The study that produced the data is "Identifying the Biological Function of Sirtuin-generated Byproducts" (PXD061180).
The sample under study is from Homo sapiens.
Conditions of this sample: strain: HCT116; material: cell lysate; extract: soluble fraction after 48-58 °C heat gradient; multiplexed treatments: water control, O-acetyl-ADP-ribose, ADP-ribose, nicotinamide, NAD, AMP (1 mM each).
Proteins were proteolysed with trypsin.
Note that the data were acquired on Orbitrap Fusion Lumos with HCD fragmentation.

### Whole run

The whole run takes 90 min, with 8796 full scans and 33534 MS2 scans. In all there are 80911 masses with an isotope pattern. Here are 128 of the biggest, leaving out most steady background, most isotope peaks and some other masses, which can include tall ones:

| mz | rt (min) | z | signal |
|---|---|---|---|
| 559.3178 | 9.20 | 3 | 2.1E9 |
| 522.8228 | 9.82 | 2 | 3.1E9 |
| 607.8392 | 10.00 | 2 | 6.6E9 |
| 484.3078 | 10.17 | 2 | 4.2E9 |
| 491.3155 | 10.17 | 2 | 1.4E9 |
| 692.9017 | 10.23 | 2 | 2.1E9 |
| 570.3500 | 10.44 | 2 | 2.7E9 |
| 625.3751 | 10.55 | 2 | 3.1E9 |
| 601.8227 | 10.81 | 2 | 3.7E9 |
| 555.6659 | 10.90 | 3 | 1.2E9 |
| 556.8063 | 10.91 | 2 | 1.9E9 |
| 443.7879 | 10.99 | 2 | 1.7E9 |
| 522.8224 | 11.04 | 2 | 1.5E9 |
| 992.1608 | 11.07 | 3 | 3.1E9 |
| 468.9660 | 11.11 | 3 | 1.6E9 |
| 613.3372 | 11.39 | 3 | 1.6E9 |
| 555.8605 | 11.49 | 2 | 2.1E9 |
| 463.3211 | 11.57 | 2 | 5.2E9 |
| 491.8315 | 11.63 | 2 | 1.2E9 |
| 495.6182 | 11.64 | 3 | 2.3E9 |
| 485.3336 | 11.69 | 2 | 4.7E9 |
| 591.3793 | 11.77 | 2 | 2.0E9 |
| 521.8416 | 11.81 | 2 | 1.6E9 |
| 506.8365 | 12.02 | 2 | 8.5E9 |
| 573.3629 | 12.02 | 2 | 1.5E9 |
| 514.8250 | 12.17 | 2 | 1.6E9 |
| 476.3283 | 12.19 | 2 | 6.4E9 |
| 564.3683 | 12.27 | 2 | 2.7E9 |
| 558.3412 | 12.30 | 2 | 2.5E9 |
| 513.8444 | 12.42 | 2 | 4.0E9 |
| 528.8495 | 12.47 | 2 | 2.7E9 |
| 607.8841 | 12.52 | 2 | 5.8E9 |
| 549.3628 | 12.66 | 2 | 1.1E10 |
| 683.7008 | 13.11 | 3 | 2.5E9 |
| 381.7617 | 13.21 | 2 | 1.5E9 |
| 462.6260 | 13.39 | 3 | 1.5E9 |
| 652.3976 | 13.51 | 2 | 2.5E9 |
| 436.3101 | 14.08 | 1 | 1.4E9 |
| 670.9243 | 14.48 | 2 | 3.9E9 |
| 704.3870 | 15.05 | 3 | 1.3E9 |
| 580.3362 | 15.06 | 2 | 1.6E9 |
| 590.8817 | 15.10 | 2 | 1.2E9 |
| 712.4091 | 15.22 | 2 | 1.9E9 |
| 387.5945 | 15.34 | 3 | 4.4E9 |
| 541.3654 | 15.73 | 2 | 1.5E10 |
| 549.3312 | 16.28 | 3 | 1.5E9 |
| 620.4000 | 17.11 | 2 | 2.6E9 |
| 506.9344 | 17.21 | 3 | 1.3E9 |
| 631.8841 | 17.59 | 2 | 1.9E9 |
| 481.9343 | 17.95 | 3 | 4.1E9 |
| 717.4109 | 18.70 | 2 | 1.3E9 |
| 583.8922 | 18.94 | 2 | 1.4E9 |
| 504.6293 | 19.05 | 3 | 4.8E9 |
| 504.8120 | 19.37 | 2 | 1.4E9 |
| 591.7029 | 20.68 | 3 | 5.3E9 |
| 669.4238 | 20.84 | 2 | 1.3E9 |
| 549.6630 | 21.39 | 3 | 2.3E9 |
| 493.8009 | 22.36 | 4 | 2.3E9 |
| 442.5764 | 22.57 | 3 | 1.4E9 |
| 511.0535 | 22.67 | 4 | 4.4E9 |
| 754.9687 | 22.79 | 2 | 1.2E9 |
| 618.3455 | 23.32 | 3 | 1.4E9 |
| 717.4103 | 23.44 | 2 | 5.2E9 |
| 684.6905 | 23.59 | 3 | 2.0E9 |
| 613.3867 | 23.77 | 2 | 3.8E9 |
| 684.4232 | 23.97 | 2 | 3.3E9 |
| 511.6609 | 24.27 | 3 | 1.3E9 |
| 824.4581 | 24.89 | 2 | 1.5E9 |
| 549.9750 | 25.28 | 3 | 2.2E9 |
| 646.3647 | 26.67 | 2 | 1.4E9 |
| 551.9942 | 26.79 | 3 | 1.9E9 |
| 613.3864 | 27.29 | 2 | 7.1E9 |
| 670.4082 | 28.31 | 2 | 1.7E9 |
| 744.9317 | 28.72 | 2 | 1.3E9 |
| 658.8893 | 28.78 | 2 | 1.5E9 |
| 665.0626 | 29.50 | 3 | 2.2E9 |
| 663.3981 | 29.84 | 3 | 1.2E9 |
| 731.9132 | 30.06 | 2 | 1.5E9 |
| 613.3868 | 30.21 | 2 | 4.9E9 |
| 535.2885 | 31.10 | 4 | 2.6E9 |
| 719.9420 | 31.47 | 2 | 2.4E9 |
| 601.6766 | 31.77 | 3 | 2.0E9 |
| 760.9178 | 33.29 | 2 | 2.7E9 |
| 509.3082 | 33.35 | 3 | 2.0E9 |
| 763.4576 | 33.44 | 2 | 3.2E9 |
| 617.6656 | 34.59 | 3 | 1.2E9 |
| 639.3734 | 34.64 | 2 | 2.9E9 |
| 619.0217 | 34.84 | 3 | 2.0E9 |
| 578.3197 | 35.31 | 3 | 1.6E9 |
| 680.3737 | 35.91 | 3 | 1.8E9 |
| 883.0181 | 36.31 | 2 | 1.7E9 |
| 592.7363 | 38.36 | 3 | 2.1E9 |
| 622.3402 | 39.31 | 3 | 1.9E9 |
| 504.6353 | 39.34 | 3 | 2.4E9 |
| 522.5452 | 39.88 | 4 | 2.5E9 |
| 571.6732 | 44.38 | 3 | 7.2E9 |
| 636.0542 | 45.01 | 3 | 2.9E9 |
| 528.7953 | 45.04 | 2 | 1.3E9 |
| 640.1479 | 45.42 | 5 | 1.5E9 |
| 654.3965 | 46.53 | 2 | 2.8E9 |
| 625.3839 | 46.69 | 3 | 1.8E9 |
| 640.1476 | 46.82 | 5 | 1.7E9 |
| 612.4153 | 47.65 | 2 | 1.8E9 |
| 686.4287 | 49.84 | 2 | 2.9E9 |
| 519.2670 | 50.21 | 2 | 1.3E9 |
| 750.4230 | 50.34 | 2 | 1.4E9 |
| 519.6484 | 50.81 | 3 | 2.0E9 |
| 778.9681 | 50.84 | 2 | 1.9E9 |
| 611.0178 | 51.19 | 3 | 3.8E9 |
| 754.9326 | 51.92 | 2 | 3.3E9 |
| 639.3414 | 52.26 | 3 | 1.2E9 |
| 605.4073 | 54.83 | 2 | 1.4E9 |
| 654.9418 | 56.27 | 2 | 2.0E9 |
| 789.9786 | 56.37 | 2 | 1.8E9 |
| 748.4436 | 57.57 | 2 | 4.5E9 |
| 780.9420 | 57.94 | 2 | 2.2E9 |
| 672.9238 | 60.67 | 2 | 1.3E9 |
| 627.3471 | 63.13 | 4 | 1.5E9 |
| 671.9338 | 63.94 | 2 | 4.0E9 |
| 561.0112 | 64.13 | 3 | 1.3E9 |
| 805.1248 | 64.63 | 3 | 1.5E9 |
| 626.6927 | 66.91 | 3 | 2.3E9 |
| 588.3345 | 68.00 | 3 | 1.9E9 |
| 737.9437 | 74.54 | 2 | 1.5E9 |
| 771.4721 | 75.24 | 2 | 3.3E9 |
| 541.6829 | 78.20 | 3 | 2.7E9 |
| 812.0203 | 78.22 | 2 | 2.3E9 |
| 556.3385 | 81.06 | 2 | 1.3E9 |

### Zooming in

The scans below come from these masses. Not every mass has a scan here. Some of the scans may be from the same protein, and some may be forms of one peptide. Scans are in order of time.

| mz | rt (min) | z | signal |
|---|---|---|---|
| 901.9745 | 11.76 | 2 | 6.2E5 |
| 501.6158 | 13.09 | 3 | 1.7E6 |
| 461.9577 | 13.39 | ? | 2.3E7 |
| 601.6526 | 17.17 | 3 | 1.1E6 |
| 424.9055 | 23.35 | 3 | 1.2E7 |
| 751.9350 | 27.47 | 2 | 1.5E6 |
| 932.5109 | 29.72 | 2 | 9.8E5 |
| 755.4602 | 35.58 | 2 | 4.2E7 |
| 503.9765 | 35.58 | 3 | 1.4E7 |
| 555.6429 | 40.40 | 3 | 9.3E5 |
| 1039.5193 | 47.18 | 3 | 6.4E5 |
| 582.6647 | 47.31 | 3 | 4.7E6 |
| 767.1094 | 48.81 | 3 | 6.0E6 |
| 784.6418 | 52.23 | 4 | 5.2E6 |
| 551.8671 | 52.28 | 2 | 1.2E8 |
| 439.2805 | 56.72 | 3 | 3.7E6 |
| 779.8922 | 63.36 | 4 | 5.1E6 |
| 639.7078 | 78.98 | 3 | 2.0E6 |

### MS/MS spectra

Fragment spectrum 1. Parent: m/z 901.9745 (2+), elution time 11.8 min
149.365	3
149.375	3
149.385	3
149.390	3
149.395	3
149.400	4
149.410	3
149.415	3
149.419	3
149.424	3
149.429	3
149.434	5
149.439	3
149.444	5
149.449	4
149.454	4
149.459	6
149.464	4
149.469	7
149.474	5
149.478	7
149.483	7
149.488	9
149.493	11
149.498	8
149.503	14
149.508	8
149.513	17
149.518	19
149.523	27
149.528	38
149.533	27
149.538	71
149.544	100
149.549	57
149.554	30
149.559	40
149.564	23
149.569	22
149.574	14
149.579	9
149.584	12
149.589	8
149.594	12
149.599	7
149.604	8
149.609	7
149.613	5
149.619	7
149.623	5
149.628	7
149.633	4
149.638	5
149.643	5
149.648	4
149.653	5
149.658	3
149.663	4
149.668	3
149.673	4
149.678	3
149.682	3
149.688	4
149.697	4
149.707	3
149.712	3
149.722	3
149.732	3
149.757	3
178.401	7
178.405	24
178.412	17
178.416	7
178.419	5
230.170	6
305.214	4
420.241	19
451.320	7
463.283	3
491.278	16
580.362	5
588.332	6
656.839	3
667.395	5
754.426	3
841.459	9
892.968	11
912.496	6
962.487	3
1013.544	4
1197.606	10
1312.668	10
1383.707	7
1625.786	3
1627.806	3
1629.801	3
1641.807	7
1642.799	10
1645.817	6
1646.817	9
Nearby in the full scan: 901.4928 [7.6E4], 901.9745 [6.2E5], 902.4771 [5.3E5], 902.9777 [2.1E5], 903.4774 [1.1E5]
Annotated peaks: {"y1": 451.320, "y2": 580.362, "y3": 667.395, "y4": 754.426, "y5": 841.459, "y6": 912.496, "y7": 1013.544, "y9": 1312.668, "y9++": 656.839, "y10": 1383.707, "b1": 420.241, "b2": 491.278, "b3": 588.332, "b6": 962.487, "y8-H2O": 1197.606, "a2": 463.283, "parent-H2O++": 892.968, "whole tag": 305.214}
Peptide call: [TMTpro]-DAPW[Oxidation]TASSSEK[TMTpro], 0.40 / other, 0.60
Protein: Vigilin (HDLBP, Q00341), if the peptide is right

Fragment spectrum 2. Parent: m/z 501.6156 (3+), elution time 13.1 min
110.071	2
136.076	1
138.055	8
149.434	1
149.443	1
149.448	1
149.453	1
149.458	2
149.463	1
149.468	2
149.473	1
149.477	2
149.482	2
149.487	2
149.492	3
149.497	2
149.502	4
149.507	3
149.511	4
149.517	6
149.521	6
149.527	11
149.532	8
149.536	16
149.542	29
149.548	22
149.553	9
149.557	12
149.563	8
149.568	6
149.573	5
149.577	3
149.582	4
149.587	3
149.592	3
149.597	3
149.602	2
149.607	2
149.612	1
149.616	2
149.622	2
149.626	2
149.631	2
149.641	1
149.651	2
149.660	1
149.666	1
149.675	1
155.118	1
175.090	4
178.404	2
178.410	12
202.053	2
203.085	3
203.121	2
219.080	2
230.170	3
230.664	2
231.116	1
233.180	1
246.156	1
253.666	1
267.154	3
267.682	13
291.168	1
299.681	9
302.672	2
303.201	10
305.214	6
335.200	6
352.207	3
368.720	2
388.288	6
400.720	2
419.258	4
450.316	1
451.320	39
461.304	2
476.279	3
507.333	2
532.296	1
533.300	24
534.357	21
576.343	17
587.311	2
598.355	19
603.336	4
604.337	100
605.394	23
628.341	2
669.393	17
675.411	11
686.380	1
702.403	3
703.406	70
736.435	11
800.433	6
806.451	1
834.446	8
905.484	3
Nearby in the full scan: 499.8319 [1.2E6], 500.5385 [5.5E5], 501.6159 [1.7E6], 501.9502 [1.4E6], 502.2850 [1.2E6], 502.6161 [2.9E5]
Annotated peaks: {"y1": 451.320, "y2": 598.355, "y2++": 299.681, "y3": 669.393, "y3++": 335.200, "y4": 800.433, "y4++": 400.720, "b1": 419.258, "b2": 476.279, "b3": 533.300, "b4": 604.337, "b5": 703.406, "b6": 834.446, "b7": 905.484, "y2-CH4SO": 534.357, "y2-CH4SO++": 267.682, "y2-NH3++": 291.168, "y3-CH4SO": 605.394, "y3-CH4SO++": 303.201, "y4-CH4SO": 736.435, "y4-CH4SO++": 368.720, "b4-NH3": 587.311, "b5-NH3": 686.380, "a4": 576.343, "a5": 675.411, "a6": 806.451, "int MA-CO": 175.090, "int MA": 203.085, "int VM-CO": 203.121, "int AM[Oxidation]": 219.080, "int VM": 231.116, "whole tag": 305.214}
Peptide call: [TMTpro]-NGGAVMAM[Oxidation]K[TMTpro], 0.99
Protein: Proteasome subunit beta type-3 (PSMB3, P49720)

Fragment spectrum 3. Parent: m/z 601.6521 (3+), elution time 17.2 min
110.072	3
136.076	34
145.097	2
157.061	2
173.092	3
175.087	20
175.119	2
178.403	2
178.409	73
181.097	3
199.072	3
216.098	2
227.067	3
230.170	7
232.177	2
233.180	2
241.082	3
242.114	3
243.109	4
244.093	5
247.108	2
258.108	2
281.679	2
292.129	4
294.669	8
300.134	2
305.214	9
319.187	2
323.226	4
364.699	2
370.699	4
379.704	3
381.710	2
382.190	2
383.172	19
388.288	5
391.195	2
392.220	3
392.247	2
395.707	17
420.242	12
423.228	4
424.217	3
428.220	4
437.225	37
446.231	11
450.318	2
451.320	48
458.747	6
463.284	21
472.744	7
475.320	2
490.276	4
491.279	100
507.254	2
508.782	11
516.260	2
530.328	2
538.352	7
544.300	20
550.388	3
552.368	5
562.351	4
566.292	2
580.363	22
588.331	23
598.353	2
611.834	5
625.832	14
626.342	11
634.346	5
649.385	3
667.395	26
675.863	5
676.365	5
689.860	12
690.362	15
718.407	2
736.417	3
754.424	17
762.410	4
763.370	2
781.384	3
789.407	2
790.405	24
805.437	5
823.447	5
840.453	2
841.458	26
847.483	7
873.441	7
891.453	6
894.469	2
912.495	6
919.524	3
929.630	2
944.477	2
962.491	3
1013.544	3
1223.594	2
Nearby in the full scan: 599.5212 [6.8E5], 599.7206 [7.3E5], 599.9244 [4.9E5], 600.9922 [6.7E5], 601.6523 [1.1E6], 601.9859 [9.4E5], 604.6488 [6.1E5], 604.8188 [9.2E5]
Annotated peaks: {"y1": 451.320, "y2": 580.363, "y3": 667.395, "y4": 754.424, "y5": 841.458, "y6": 912.495, "y7": 1013.544, "b1": 420.242, "b2": 491.279, "b3": 588.331, "b4": 790.405, "b5": 891.453, "b6": 962.491, "b9": 1223.594, "y2-H2O": 562.351, "y2-H2O++": 281.679, "y3-H2O": 649.385, "y4-H2O": 736.417, "y5-H2O": 823.447, "b5-H2O": 873.441, "b6-H2O": 944.477, "a1": 392.247, "a2": 463.284, "a4": 762.410, "int TA-CO": 145.097, "int TA": 173.092, "int PW[Oxidation]": 300.134, "whole tag": 305.214}
Peptide call: [TMTpro]-DAPW[Oxidation]TASSSEK[TMTpro], 0.90
Protein: Vigilin (HDLBP, Q00341)

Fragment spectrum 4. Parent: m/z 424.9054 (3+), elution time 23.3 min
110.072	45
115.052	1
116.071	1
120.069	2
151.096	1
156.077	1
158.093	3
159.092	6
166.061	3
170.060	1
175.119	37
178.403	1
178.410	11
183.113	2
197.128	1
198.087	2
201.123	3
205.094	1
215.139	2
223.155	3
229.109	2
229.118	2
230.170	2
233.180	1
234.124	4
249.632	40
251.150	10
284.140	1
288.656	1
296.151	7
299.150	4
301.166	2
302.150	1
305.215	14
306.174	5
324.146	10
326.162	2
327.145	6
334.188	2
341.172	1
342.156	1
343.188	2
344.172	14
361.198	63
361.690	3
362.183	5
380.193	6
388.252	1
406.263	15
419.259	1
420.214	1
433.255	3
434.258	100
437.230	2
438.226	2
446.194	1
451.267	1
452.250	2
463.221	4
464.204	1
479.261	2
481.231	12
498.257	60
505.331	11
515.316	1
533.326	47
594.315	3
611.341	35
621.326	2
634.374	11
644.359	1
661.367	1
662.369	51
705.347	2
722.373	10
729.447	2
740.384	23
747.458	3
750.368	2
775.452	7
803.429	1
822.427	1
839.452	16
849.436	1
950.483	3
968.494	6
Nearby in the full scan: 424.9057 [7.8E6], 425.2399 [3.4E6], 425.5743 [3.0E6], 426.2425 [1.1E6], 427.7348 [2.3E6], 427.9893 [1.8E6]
Annotated peaks: {"y1": 175.119, "y2": 361.198, "y3": 498.257, "y3++": 249.632, "y4": 611.341, "y4++": 306.174, "y5": 740.384, "y6": 839.452, "b1": 434.258, "b2": 533.326, "b3": 662.369, "b4": 775.452, "y1-NH3": 158.093, "y2-H2O": 343.188, "y2-NH3": 344.172, "y3-NH3": 481.231, "y4-NH3": 594.315, "y5-H2O": 722.373, "y5-H2O++": 361.690, "y5-NH3++": 362.183, "y6-NH3": 822.427, "b2-H2O": 515.316, "b3-H2O": 644.359, "a1": 406.263, "a2": 505.331, "a3": 634.374, "a4": 747.458, "int VE-CO": 201.123, "int LH-CO": 223.155, "int VE": 229.118, "int LH": 251.150, "int HW-CO": 296.151, "int HW": 324.146, "int ELH": 380.193, "int LHW": 437.230, "int VELH": 479.261, "imm H": 110.072, "imm W": 159.092, "whole tag": 305.215}
Peptide call: [TMTpro]-EVELHWR, 0.99
Protein: MAP kinase-activated protein kinase 2 (MAPKAPK2, P49137)

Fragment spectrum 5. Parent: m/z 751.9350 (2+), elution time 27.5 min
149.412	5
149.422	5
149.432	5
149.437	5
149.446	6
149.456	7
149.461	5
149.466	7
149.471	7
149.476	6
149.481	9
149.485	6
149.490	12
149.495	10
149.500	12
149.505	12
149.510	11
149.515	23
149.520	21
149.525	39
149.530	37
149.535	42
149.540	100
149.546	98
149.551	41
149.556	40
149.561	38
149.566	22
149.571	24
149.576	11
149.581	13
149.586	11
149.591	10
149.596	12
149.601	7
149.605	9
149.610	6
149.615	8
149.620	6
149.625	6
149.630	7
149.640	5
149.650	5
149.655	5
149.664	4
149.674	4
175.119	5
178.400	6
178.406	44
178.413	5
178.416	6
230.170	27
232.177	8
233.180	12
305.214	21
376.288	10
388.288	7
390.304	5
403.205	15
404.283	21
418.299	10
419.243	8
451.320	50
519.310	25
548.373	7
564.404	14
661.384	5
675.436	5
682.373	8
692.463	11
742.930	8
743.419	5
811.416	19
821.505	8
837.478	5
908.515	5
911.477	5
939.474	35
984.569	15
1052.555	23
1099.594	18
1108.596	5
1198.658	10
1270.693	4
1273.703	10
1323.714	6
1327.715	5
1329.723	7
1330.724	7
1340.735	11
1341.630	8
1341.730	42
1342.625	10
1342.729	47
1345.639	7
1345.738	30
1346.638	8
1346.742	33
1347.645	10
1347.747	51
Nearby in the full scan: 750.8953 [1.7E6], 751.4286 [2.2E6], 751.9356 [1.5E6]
Annotated peaks: {"y1": 451.320, "y2": 564.404, "y3": 692.463, "y4": 821.505, "y5": 984.569, "y6": 1099.594, "b1": 404.283, "b2": 519.310, "b3": 682.373, "b4": 811.416, "b5": 939.474, "b6": 1052.555, "y3-NH3": 675.436, "a1": 376.288, "a5": 911.477, "parent-H2O++": 742.930, "parent-NH3++": 743.419, "whole tag": 305.214}
Peptide call: [TMTpro]-VDYEQIK[TMTpro], 0.90
Protein: MAP kinase-activated protein kinase 2 (MAPKAPK2, P49137)

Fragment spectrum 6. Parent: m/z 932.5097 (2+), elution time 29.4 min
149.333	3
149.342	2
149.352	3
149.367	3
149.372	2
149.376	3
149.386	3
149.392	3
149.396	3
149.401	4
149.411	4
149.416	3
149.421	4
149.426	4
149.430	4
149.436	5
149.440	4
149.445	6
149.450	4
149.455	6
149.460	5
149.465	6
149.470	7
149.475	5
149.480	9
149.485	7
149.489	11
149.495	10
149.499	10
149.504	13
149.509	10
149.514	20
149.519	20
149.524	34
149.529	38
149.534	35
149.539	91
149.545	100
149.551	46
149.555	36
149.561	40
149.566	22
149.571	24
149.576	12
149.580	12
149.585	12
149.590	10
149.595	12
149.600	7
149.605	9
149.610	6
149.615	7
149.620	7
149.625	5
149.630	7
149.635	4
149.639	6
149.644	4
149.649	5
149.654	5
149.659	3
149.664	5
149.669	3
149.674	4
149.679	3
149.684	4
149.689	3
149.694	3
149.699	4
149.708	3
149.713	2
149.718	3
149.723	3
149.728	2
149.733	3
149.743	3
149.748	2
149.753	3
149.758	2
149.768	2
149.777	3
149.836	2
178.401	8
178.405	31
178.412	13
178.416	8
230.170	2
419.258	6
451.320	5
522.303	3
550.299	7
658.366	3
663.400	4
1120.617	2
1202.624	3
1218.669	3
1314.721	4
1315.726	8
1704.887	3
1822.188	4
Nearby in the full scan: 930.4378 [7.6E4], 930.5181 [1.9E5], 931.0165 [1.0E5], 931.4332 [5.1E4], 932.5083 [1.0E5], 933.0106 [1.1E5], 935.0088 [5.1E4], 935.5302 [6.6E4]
Annotated peaks: -
Peptide call: not identified

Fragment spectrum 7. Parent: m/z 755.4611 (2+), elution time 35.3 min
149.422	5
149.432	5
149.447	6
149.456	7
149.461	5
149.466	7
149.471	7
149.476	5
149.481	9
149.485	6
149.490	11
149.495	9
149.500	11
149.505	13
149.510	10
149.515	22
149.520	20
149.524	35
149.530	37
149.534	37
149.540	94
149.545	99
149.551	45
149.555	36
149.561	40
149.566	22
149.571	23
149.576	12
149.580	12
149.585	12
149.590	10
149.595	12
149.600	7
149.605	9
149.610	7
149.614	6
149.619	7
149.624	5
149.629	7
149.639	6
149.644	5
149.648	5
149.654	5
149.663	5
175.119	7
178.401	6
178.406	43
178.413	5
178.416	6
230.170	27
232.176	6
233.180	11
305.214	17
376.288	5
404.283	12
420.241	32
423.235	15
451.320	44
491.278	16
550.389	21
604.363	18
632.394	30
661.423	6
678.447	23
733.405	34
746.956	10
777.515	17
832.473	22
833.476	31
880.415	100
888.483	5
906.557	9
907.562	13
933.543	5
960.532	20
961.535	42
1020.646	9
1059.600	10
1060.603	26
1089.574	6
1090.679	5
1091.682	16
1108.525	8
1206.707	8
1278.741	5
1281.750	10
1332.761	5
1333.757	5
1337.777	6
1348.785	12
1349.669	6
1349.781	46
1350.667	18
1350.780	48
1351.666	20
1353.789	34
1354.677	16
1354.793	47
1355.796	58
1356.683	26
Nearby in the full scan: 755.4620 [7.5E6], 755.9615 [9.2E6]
Annotated peaks: {"y1": 451.320, "y2": 550.389, "y3": 678.447, "y4": 777.515, "y5": 906.557, "y7": 1090.679, "b1": 420.241, "b2": 491.278, "b3": 604.363, "b4": 733.405, "b5": 832.473, "b6": 960.532, "b7": 1059.600, "y3-NH3": 661.423, "whole tag": 305.214}
Peptide call: [TMTpro]-DALEVQVK[TMTpro], 0.99
Protein: RING finger protein unkempt homolog (UNK, Q9C0B0)

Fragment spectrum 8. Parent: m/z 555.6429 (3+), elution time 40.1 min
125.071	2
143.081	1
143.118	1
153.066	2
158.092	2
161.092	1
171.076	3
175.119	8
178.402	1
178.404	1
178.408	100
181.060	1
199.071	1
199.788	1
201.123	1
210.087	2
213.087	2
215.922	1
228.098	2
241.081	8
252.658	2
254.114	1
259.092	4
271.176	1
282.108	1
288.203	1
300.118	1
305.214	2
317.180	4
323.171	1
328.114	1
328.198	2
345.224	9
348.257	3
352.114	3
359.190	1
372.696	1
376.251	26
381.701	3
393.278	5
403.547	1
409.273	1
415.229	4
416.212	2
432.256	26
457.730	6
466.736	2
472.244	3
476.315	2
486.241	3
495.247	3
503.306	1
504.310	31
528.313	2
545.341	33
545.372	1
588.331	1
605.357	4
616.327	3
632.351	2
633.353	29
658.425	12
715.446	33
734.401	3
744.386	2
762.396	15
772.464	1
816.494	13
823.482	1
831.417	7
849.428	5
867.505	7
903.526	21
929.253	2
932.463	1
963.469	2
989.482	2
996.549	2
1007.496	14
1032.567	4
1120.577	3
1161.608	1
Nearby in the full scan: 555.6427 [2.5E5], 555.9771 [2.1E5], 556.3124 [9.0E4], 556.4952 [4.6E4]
Annotated peaks: {"y1": 175.119, "y2": 288.203, "y3": 345.224, "y4": 432.256, "y5": 545.341, "y6": 658.425, "y7": 715.446, "y8": 816.494, "y9": 903.526, "y10": 1032.567, "y11": 1161.608, "b1": 376.251, "b2": 504.310, "b3": 633.353, "b4": 762.396, "b5": 849.428, "b7": 1007.496, "b8": 1120.577, "y1-NH3": 158.092, "y2-NH3": 271.176, "y3-NH3": 328.198, "y4-NH3": 415.229, "y5-NH3": 528.313, "b3-NH3": 616.327, "b4-H2O": 744.386, "b5-H2O": 831.417, "b6-H2O": 932.463, "b7-H2O": 989.482, "a1": 348.257, "a2": 476.315, "a3": 605.357, "a4": 734.401, "int LS": 201.123, "int EE-H2O": 241.081, "int EE": 259.092, "int STGL": 359.190, "whole tag": 305.214}
Peptide call: [TMTpro]-AQEESTGLLSGLR, 0.99
Protein: General transcription factor IIH subunit 4 (GTF2H4, Q92759)

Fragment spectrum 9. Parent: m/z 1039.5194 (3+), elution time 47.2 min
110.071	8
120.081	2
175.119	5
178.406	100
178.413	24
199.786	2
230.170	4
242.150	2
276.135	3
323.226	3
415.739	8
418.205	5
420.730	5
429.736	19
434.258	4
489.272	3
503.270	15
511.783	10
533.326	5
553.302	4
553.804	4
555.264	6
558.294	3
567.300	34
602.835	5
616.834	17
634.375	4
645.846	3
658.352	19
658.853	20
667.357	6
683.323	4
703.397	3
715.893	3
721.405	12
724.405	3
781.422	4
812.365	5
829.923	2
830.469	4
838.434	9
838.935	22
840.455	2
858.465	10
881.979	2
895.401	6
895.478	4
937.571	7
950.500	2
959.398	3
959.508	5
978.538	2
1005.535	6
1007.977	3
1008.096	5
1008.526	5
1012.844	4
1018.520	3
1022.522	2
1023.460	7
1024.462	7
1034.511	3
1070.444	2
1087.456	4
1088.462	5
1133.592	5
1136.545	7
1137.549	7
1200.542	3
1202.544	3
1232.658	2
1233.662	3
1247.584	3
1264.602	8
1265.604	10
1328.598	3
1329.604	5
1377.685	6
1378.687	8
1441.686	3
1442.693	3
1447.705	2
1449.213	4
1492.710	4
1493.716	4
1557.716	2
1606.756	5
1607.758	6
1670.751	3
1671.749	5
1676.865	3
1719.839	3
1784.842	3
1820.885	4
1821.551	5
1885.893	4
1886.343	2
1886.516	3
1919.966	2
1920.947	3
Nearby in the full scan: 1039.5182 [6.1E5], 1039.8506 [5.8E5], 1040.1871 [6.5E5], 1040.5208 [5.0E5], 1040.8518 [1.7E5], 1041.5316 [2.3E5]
Annotated peaks: {"y1": 175.119, "y3": 418.205, "y4": 555.264, "y5": 683.323, "y6": 812.365, "y7": 959.398, "y8": 1087.456, "y9": 1200.542, "y10": 1328.598, "y11": 1441.686, "y13": 1670.751, "b1": 434.258, "b2": 533.326, "b3": 634.375, "b4": 721.405, "b5": 858.465, "b5++": 429.736, "b6": 1005.535, "b6++": 503.270, "b7": 1133.592, "b7++": 567.300, "b8": 1232.658, "b8++": 616.834, "b9++": 667.357, "b12++": 838.434, "y7-CH4SO": 895.401, "y8-CH4SO": 1023.460, "y9-CH4SO": 1136.545, "y10-CH4SO": 1264.602, "y11-CH4SO": 1377.685, "y12-CH4SO": 1492.710, "y13-CH4SO": 1606.756, "y14-CH4SO": 1719.839, "y15-CH4SO": 1820.885, "y16-CH4SO": 1919.966, "b4-H2O": 703.397, "b5-H2O": 840.455, "b5-H2O++": 420.730, "b7-H2O++": 558.294, "b9-H2O++": 658.352, "b12-NH3++": 829.923, "b14-NH3++": 950.500, "a5": 830.469, "imm H": 110.071, "imm F": 120.081, "b9-H2O++ M+1": 658.853, "y8-CH4SO M+1": 1024.462, "y8 M+1": 1088.462, "y9-CH4SO M+1": 1137.549, "y10-CH4SO M+1": 1265.604, "y10 M+1": 1329.604, "y11-CH4SO M+1": 1378.687, "y11 M+1": 1442.693, "y12-CH4SO M+1": 1493.716, "y13-CH4SO M+1": 1607.758, "y13 M+1": 1671.749}
Peptide call: [TMTpro]-EVTSHFQVTLNDIQLQM[Oxidation]EQHNER, 0.99
Protein: Alpha-taxilin (TXLNA, P40222)

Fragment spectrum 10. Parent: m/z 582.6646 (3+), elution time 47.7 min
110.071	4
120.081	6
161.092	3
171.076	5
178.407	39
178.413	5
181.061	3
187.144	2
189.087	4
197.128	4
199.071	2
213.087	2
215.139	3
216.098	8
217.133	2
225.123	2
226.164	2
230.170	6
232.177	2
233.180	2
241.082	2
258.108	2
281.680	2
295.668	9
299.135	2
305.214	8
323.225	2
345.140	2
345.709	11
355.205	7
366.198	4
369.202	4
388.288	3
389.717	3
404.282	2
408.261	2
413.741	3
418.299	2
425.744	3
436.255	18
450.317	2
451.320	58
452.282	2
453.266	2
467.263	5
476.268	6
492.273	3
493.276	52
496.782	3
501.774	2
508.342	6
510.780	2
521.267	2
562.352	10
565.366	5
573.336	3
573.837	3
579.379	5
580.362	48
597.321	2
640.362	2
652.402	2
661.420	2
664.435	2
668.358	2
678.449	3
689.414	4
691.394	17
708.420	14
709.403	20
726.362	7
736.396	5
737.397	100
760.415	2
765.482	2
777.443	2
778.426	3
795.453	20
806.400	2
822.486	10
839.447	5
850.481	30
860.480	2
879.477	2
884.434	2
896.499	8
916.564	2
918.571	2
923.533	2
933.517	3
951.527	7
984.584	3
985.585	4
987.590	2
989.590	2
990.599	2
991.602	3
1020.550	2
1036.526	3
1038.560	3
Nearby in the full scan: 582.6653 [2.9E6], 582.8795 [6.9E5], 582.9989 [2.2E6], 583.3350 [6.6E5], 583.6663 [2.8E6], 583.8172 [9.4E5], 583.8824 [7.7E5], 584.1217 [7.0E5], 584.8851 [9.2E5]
Annotated peaks: {"y1": 451.320, "y1++": 226.164, "y2": 580.362, "y3": 708.420, "y4": 795.453, "y5": 896.499, "b1": 436.255, "b2": 493.276, "b4": 737.397, "b5": 850.481, "b6": 951.527, "b7": 1038.560, "y2-H2O": 562.352, "y2-H2O++": 281.680, "y3-NH3": 691.394, "y3-H2O++": 345.709, "y4-H2O": 777.443, "y4-NH3": 778.426, "y4-NH3++": 389.717, "y5-NH3": 879.477, "y6-NH3++": 496.782, "b6-H2O": 933.517, "b7-H2O": 1020.550, "a1": 408.261, "a4": 709.403, "a5": 822.486, "a6": 923.533, "int TS-CO": 161.092, "int TS-H2O": 171.076, "int LT-CO": 187.144, "int TS": 189.087, "int LT-H2O": 197.128, "int LT": 215.139, "int SQ": 216.098, "int QE": 258.108, "int SQE": 345.140, "imm F": 120.081, "whole tag": 305.214}
Peptide call: [TMTpro]-MGPFLTSQEK[TMTpro], 0.99
Protein: eIF-2-alpha kinase GCN2 (EIF2AK4, Q9P2K8)

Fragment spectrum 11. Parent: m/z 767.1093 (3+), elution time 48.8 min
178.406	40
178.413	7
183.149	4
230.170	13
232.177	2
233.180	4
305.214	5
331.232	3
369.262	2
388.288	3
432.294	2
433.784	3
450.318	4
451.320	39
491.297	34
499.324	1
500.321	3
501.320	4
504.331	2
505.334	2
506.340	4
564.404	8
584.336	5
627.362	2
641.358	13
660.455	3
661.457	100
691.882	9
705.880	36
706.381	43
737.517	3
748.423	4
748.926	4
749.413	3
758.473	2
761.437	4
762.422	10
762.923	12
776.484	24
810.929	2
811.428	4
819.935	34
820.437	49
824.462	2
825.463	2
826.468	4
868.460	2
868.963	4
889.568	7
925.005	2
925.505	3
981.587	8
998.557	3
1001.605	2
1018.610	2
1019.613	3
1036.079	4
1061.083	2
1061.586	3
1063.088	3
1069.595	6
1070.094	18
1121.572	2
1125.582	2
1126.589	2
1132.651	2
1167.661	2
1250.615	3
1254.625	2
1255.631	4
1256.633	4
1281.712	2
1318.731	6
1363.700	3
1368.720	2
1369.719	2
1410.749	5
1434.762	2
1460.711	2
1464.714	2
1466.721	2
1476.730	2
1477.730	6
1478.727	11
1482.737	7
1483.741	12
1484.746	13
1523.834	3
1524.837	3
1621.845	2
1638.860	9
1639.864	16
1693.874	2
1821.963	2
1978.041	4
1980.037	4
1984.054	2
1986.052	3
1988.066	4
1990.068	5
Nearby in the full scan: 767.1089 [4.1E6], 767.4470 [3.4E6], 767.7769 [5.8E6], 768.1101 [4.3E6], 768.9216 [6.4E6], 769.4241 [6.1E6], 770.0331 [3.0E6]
Annotated peaks: {"y1": 451.320, "y2": 564.404, "y3": 661.457, "y3++": 331.232, "y4": 776.484, "y5": 889.568, "y6": 1018.610, "y7": 1132.651, "y8": 1318.731, "b1": 737.517, "b1++": 369.262, "b2++": 433.784, "b3": 981.587, "b3++": 491.297, "b4": 1167.661, "b4++": 584.336, "b5": 1281.712, "b5++": 641.358, "b6": 1410.749, "b6++": 705.880, "b7": 1523.834, "b7++": 762.422, "b8": 1638.860, "b8++": 819.935, "b9++": 868.460, "b10++": 925.005, "y4-H2O": 758.473, "b8-NH3": 1621.845, "b8-H2O++": 810.929, "b8-NH3++": 811.428, "parent-NH3+++": 761.437, "whole tag": 305.214, "b6++ M+1": 706.381, "b7++ M+1": 762.923, "b8++ M+1": 820.437, "b9++ M+1": 868.963, "b10++ M+1": 925.505, "b7 M+1": 1524.837, "b8 M+1": 1639.864}
Peptide call: [TMTpro]-K[TMTpro]EDWNEIDPIK[TMTpro], 0.99
Protein: Polypeptide N-acetylgalactosaminyltransferase 2 (GALNT2, Q10471)

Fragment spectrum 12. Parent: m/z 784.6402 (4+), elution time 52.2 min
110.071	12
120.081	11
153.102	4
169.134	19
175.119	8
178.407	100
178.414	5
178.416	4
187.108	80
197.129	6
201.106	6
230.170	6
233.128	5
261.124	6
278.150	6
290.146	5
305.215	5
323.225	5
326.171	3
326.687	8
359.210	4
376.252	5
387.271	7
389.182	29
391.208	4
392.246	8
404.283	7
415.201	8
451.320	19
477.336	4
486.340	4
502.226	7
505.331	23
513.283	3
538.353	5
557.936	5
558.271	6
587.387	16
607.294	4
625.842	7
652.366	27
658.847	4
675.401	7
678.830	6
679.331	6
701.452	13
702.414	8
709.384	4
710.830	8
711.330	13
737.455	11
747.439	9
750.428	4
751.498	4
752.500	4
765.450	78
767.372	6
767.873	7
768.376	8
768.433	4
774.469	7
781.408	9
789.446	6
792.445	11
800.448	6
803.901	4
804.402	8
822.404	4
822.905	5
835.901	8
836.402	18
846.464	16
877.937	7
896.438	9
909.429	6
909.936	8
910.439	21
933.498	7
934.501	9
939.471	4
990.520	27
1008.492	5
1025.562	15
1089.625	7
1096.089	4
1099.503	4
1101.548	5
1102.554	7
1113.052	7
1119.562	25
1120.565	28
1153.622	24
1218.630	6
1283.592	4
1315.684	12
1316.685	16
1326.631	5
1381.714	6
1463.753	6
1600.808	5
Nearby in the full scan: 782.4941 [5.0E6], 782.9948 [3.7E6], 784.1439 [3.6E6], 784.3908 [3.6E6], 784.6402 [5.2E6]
Annotated peaks: {"y1": 175.119, "y3": 387.271, "y4": 486.340, "y5": 587.387, "y6": 702.414, "y7": 789.446, "y8": 846.464, "y9": 933.498, "y10": 990.520, "y11": 1119.562, "y12": 1218.630, "y13": 1315.684, "b1": 392.246, "b2": 505.331, "b3": 652.366, "b4": 781.408, "b9": 1283.592, "b10++": 710.830, "b11++": 767.372, "b12++": 835.901, "b13++": 909.429, "y11-H2O": 1101.548, "a2": 477.336, "int PVE": 326.171, "imm H": 110.071, "imm F": 120.081, "whole tag": 305.215, "b10++ M+1": 711.330, "b11++ M+1": 767.873, "b11++ M+2": 768.376, "b12++ M+1": 836.402, "b13++ M+1": 909.936, "b13++ M+2": 910.439, "y9 M+1": 934.501, "y11-H2O M+1": 1102.554, "y11 M+1": 1120.565, "y13 M+1": 1316.685}
Peptide call: [TMTpro]-SIM[Oxidation]EEC[Carbamidomethyl]GGVHIHFPVEGSGSDTVVIR with an M+3 precursor, 0.99
Protein: Vigilin (HDLBP, Q00341)

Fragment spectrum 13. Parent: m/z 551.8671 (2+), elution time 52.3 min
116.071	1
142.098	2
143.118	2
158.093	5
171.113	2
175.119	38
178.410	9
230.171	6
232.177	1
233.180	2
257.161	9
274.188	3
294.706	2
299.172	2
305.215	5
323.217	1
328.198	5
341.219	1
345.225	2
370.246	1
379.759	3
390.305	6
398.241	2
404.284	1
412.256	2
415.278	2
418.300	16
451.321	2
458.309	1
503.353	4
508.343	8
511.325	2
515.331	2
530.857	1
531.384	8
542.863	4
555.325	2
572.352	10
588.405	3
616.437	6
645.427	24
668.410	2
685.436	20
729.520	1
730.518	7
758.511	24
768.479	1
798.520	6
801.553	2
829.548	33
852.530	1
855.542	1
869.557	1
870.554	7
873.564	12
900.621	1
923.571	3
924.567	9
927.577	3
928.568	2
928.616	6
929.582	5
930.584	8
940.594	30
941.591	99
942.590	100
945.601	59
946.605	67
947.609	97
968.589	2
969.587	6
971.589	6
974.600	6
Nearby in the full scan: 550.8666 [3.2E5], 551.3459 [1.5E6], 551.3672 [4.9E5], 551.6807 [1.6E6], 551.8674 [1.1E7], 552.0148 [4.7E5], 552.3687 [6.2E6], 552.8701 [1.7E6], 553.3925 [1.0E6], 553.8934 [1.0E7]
Annotated peaks: {"y1": 175.119, "y2": 274.188, "y3": 345.225, "y4": 458.309, "y5": 515.331, "y6": 572.352, "y7": 685.436, "b1": 418.300, "b2": 531.384, "b3": 588.405, "b4": 645.427, "b5": 758.511, "b6": 829.548, "b7": 928.616, "y1-NH3": 158.093, "y2-NH3": 257.161, "y3-NH3": 328.198, "y6-NH3": 555.325, "y7-NH3": 668.410, "a1": 390.305, "a5": 730.518, "a6": 801.553, "a7": 900.621, "parent-H2O++": 542.863, "int GGLA": 299.172, "int LGGL": 341.219, "whole tag": 305.215}
Peptide call: [TMTpro]-LLGGLAVR, 0.99
Protein: Small ribosomal subunit protein uS3 (RPS3, P23396)

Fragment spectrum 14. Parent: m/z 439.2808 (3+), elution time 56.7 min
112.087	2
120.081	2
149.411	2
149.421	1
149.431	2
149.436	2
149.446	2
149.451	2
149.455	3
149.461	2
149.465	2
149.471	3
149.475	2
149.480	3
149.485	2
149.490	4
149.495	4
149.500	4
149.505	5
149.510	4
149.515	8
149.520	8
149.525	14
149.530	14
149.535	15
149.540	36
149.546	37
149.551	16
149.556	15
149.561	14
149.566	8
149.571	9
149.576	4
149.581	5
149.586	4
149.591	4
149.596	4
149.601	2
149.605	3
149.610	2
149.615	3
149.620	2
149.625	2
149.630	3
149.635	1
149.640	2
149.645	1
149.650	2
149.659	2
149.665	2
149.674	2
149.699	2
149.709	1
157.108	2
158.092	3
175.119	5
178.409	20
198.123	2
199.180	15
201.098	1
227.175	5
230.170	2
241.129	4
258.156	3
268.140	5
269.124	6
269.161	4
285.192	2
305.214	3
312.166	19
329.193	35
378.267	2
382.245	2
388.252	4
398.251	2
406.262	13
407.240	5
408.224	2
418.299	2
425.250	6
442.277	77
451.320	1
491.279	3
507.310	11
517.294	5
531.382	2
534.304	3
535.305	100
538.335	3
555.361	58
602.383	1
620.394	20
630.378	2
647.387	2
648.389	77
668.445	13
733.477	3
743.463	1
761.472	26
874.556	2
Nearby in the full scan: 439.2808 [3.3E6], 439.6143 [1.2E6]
Annotated peaks: {"y1": 175.119, "y2": 258.156, "y3": 329.193, "y4": 442.277, "y5": 555.361, "y6": 668.445, "b1": 406.262, "b2": 535.305, "b3": 648.389, "b4": 761.472, "b5": 874.556, "y1-H2O": 157.108, "y1-NH3": 158.092, "y2-NH3": 241.129, "y3-NH3": 312.166, "y4-NH3": 425.250, "y5-NH3": 538.335, "b2-H2O": 517.294, "b3-H2O": 630.378, "b4-H2O": 743.463, "a1": 378.267, "a2": 507.310, "a3": 620.394, "a4": 733.477, "int II-CO": 199.180, "int II": 227.175, "imm R-NH3": 112.087, "whole tag": 305.214}
Peptide call: [TMTpro]-TEIIILAT[Dehydrated]R, 0.90
Protein: Small ribosomal subunit protein uS3 (RPS3, P23396)

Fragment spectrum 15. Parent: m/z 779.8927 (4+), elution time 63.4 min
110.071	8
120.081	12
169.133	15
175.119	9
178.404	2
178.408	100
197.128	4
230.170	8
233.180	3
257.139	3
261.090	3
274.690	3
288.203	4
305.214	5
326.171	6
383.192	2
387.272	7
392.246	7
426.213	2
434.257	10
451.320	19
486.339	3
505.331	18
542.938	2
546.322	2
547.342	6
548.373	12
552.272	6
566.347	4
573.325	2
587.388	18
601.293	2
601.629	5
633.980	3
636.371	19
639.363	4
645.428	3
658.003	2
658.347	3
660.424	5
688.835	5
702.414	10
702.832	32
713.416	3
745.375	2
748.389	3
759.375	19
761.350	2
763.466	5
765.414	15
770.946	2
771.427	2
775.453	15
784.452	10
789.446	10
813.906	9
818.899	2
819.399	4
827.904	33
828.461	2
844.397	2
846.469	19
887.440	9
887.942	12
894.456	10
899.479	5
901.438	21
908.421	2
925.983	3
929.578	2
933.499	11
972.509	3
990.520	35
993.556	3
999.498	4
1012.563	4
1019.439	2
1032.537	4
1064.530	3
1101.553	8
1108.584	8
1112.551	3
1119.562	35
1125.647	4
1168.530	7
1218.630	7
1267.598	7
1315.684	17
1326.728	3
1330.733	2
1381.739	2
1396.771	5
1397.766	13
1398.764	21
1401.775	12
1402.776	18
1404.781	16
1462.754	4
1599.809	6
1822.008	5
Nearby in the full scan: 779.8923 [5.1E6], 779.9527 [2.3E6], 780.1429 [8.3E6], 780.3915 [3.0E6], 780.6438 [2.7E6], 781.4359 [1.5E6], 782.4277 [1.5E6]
Annotated peaks: {"y1": 175.119, "y2": 288.203, "y3": 387.272, "y4": 486.339, "y5": 587.388, "y6": 702.414, "y7": 789.446, "y8": 846.469, "y9": 933.499, "y10": 990.520, "y11": 1119.562, "y12": 1218.630, "y13": 1315.684, "y13++": 658.347, "y14": 1462.754, "y15": 1599.809, "b1": 392.246, "b2": 505.331, "b3": 636.371, "b4": 765.414, "b5": 894.456, "b8": 1168.530, "b9": 1267.598, "b10++": 702.832, "b11++": 759.375, "b12++": 827.904, "b12+++": 552.272, "b13++": 901.438, "b13+++": 601.293, "b15++": 999.498, "y8-H2O": 828.461, "y10-H2O": 972.509, "y11-H2O": 1101.553, "b12-H2O++": 818.899, "int PV-CO": 169.133, "int PV": 197.128, "int ME": 261.090, "int PVE": 326.171, "int PVEG": 383.192, "imm H": 110.071, "imm F": 120.081, "whole tag": 305.214, "b13+++ M+1": 601.629, "b12-H2O++ M+1": 819.399}
Peptide call: [TMTpro]-SIMEEC[Carbamidomethyl]GGVHIHFPVEGSGSDTVVIR, 0.99
Protein: Vigilin (HDLBP, Q00341)
Further peaks fit a co-eluting peptide: [TMTpro]-EILDAFDK[TMTpro]/2 at m/z 779.95, with y1 451.320, b2 547.342, y2 566.347, b3 660.424, y3 713.416, b4 775.453, y4 784.452, y5 899.479, b6 993.556, y6 1012.563, b7 1108.584, y7 1125.647

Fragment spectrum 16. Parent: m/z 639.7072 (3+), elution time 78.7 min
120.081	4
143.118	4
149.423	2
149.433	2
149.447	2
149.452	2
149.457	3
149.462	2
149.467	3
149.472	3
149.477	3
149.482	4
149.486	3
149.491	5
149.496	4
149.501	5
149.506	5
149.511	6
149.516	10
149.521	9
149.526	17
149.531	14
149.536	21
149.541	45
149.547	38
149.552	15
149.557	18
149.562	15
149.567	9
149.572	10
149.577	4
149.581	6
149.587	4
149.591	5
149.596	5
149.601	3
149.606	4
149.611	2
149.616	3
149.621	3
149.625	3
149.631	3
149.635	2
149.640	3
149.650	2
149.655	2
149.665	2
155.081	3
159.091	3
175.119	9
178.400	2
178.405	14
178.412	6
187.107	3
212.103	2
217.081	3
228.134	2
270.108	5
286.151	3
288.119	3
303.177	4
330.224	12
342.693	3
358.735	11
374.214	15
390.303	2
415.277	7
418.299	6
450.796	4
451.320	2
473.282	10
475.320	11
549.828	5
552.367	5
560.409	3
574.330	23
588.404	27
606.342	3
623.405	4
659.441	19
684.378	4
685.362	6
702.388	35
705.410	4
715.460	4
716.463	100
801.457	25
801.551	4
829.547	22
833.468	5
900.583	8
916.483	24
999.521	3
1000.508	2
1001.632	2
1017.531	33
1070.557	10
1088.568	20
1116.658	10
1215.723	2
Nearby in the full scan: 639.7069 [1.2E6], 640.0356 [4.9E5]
Annotated peaks: {"y1": 175.119, "y2": 303.177, "y3": 374.214, "y4": 473.282, "y5": 574.330, "y6": 702.388, "y7": 801.457, "y8": 916.483, "y9": 1017.531, "y10": 1088.568, "b1": 418.299, "b2": 475.320, "b3": 588.404, "b4": 659.441, "b5": 716.463, "b6": 829.547, "b7": 900.583, "b8": 1001.632, "b9": 1116.658, "b10": 1215.723, "y2-NH3": 286.151, "y6-H2O": 684.378, "y6-NH3": 685.362, "y6-H2O++": 342.693, "y9-H2O": 999.521, "y9-NH3": 1000.508, "y10-H2O": 1070.557, "a1": 390.303, "a3": 560.409, "a6": 801.551, "int TD": 217.081, "int VQ": 228.134, "int ATD-H2O": 270.108, "int ATD": 288.119}
Peptide call: [TMTpro]-IGLAGLATDVQTVAQR, 0.99
Protein: Proteasome subunit beta type-3 (PSMB3, P49720)

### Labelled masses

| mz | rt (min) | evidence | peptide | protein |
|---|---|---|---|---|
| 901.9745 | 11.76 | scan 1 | [TMTpro]-DAPW[Oxidation]TASSSEK[TMTpro] (only a guess) | HDLBP, if the peptide is right |
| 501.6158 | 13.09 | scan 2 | [TMTpro]-NGGAVMAM[Oxidation]K[TMTpro] | PSMB3 |
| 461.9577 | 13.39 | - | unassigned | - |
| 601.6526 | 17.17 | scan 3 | [TMTpro]-DAPW[Oxidation]TASSSEK[TMTpro] | HDLBP |
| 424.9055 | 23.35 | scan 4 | [TMTpro]-EVELHWR | MAPKAPK2 |
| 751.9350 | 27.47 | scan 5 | [TMTpro]-VDYEQIK[TMTpro] | MAPKAPK2 |
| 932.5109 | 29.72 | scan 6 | unassigned | - |
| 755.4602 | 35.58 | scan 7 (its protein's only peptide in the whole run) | [TMTpro]-DALEVQVK[TMTpro] | UNK (rests on one peptide) |
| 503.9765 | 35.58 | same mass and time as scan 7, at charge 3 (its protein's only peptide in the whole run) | [TMTpro]-DALEVQVK[TMTpro] | UNK (rests on one peptide) |
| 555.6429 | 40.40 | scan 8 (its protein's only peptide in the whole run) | [TMTpro]-AQEESTGLLSGLR | GTF2H4 (rests on one peptide) |
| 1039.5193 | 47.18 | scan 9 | [TMTpro]-EVTSHFQVTLNDIQLQM[Oxidation]EQHNER | TXLNA |
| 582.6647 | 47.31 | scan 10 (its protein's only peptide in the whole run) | [TMTpro]-MGPFLTSQEK[TMTpro] | EIF2AK4 (rests on one peptide) |
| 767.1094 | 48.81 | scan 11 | [TMTpro]-K[TMTpro]EDWNEIDPIK[TMTpro] | GALNT2 |
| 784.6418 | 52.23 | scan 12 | [TMTpro]-SIM[Oxidation]EEC[Carbamidomethyl]GGVHIHFPVEGSGSDTVVIR with an M+3 precursor | HDLBP |
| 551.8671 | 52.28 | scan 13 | [TMTpro]-LLGGLAVR | RPS3 |
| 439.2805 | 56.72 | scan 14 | [TMTpro]-TEIIILAT[Dehydrated]R | RPS3 |
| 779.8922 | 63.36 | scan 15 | [TMTpro]-SIMEEC[Carbamidomethyl]GGVHIHFPVEGSGSDTVVIR | HDLBP |
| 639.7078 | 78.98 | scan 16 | [TMTpro]-IGLAGLATDVQTVAQR | PSMB3 |

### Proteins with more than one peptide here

- Scans 2 and 16: 2 peptides of Proteasome subunit beta type-3 (PSMB3, P49720). These scans cover residues 7-15 and 51-66 of its 205 residues.
- Scans 3, 12 and 15: 2 peptides of Vigilin (HDLBP, Q00341). These scans cover residues 678-703 and 1230-1240 of its 1268 residues. Scan 1 may belong here too.
- Scans 4 and 5: 2 peptides of MAP kinase-activated protein kinase 2 (MAPKAPK2, P49137). These scans cover residues 104-110 and 365-371 of its 400 residues.
- Scans 13 and 14: 2 peptides of Small ribosomal subunit protein uS3 (RPS3, P23396). These scans cover residues 46-54 and 109-116 of its 243 residues.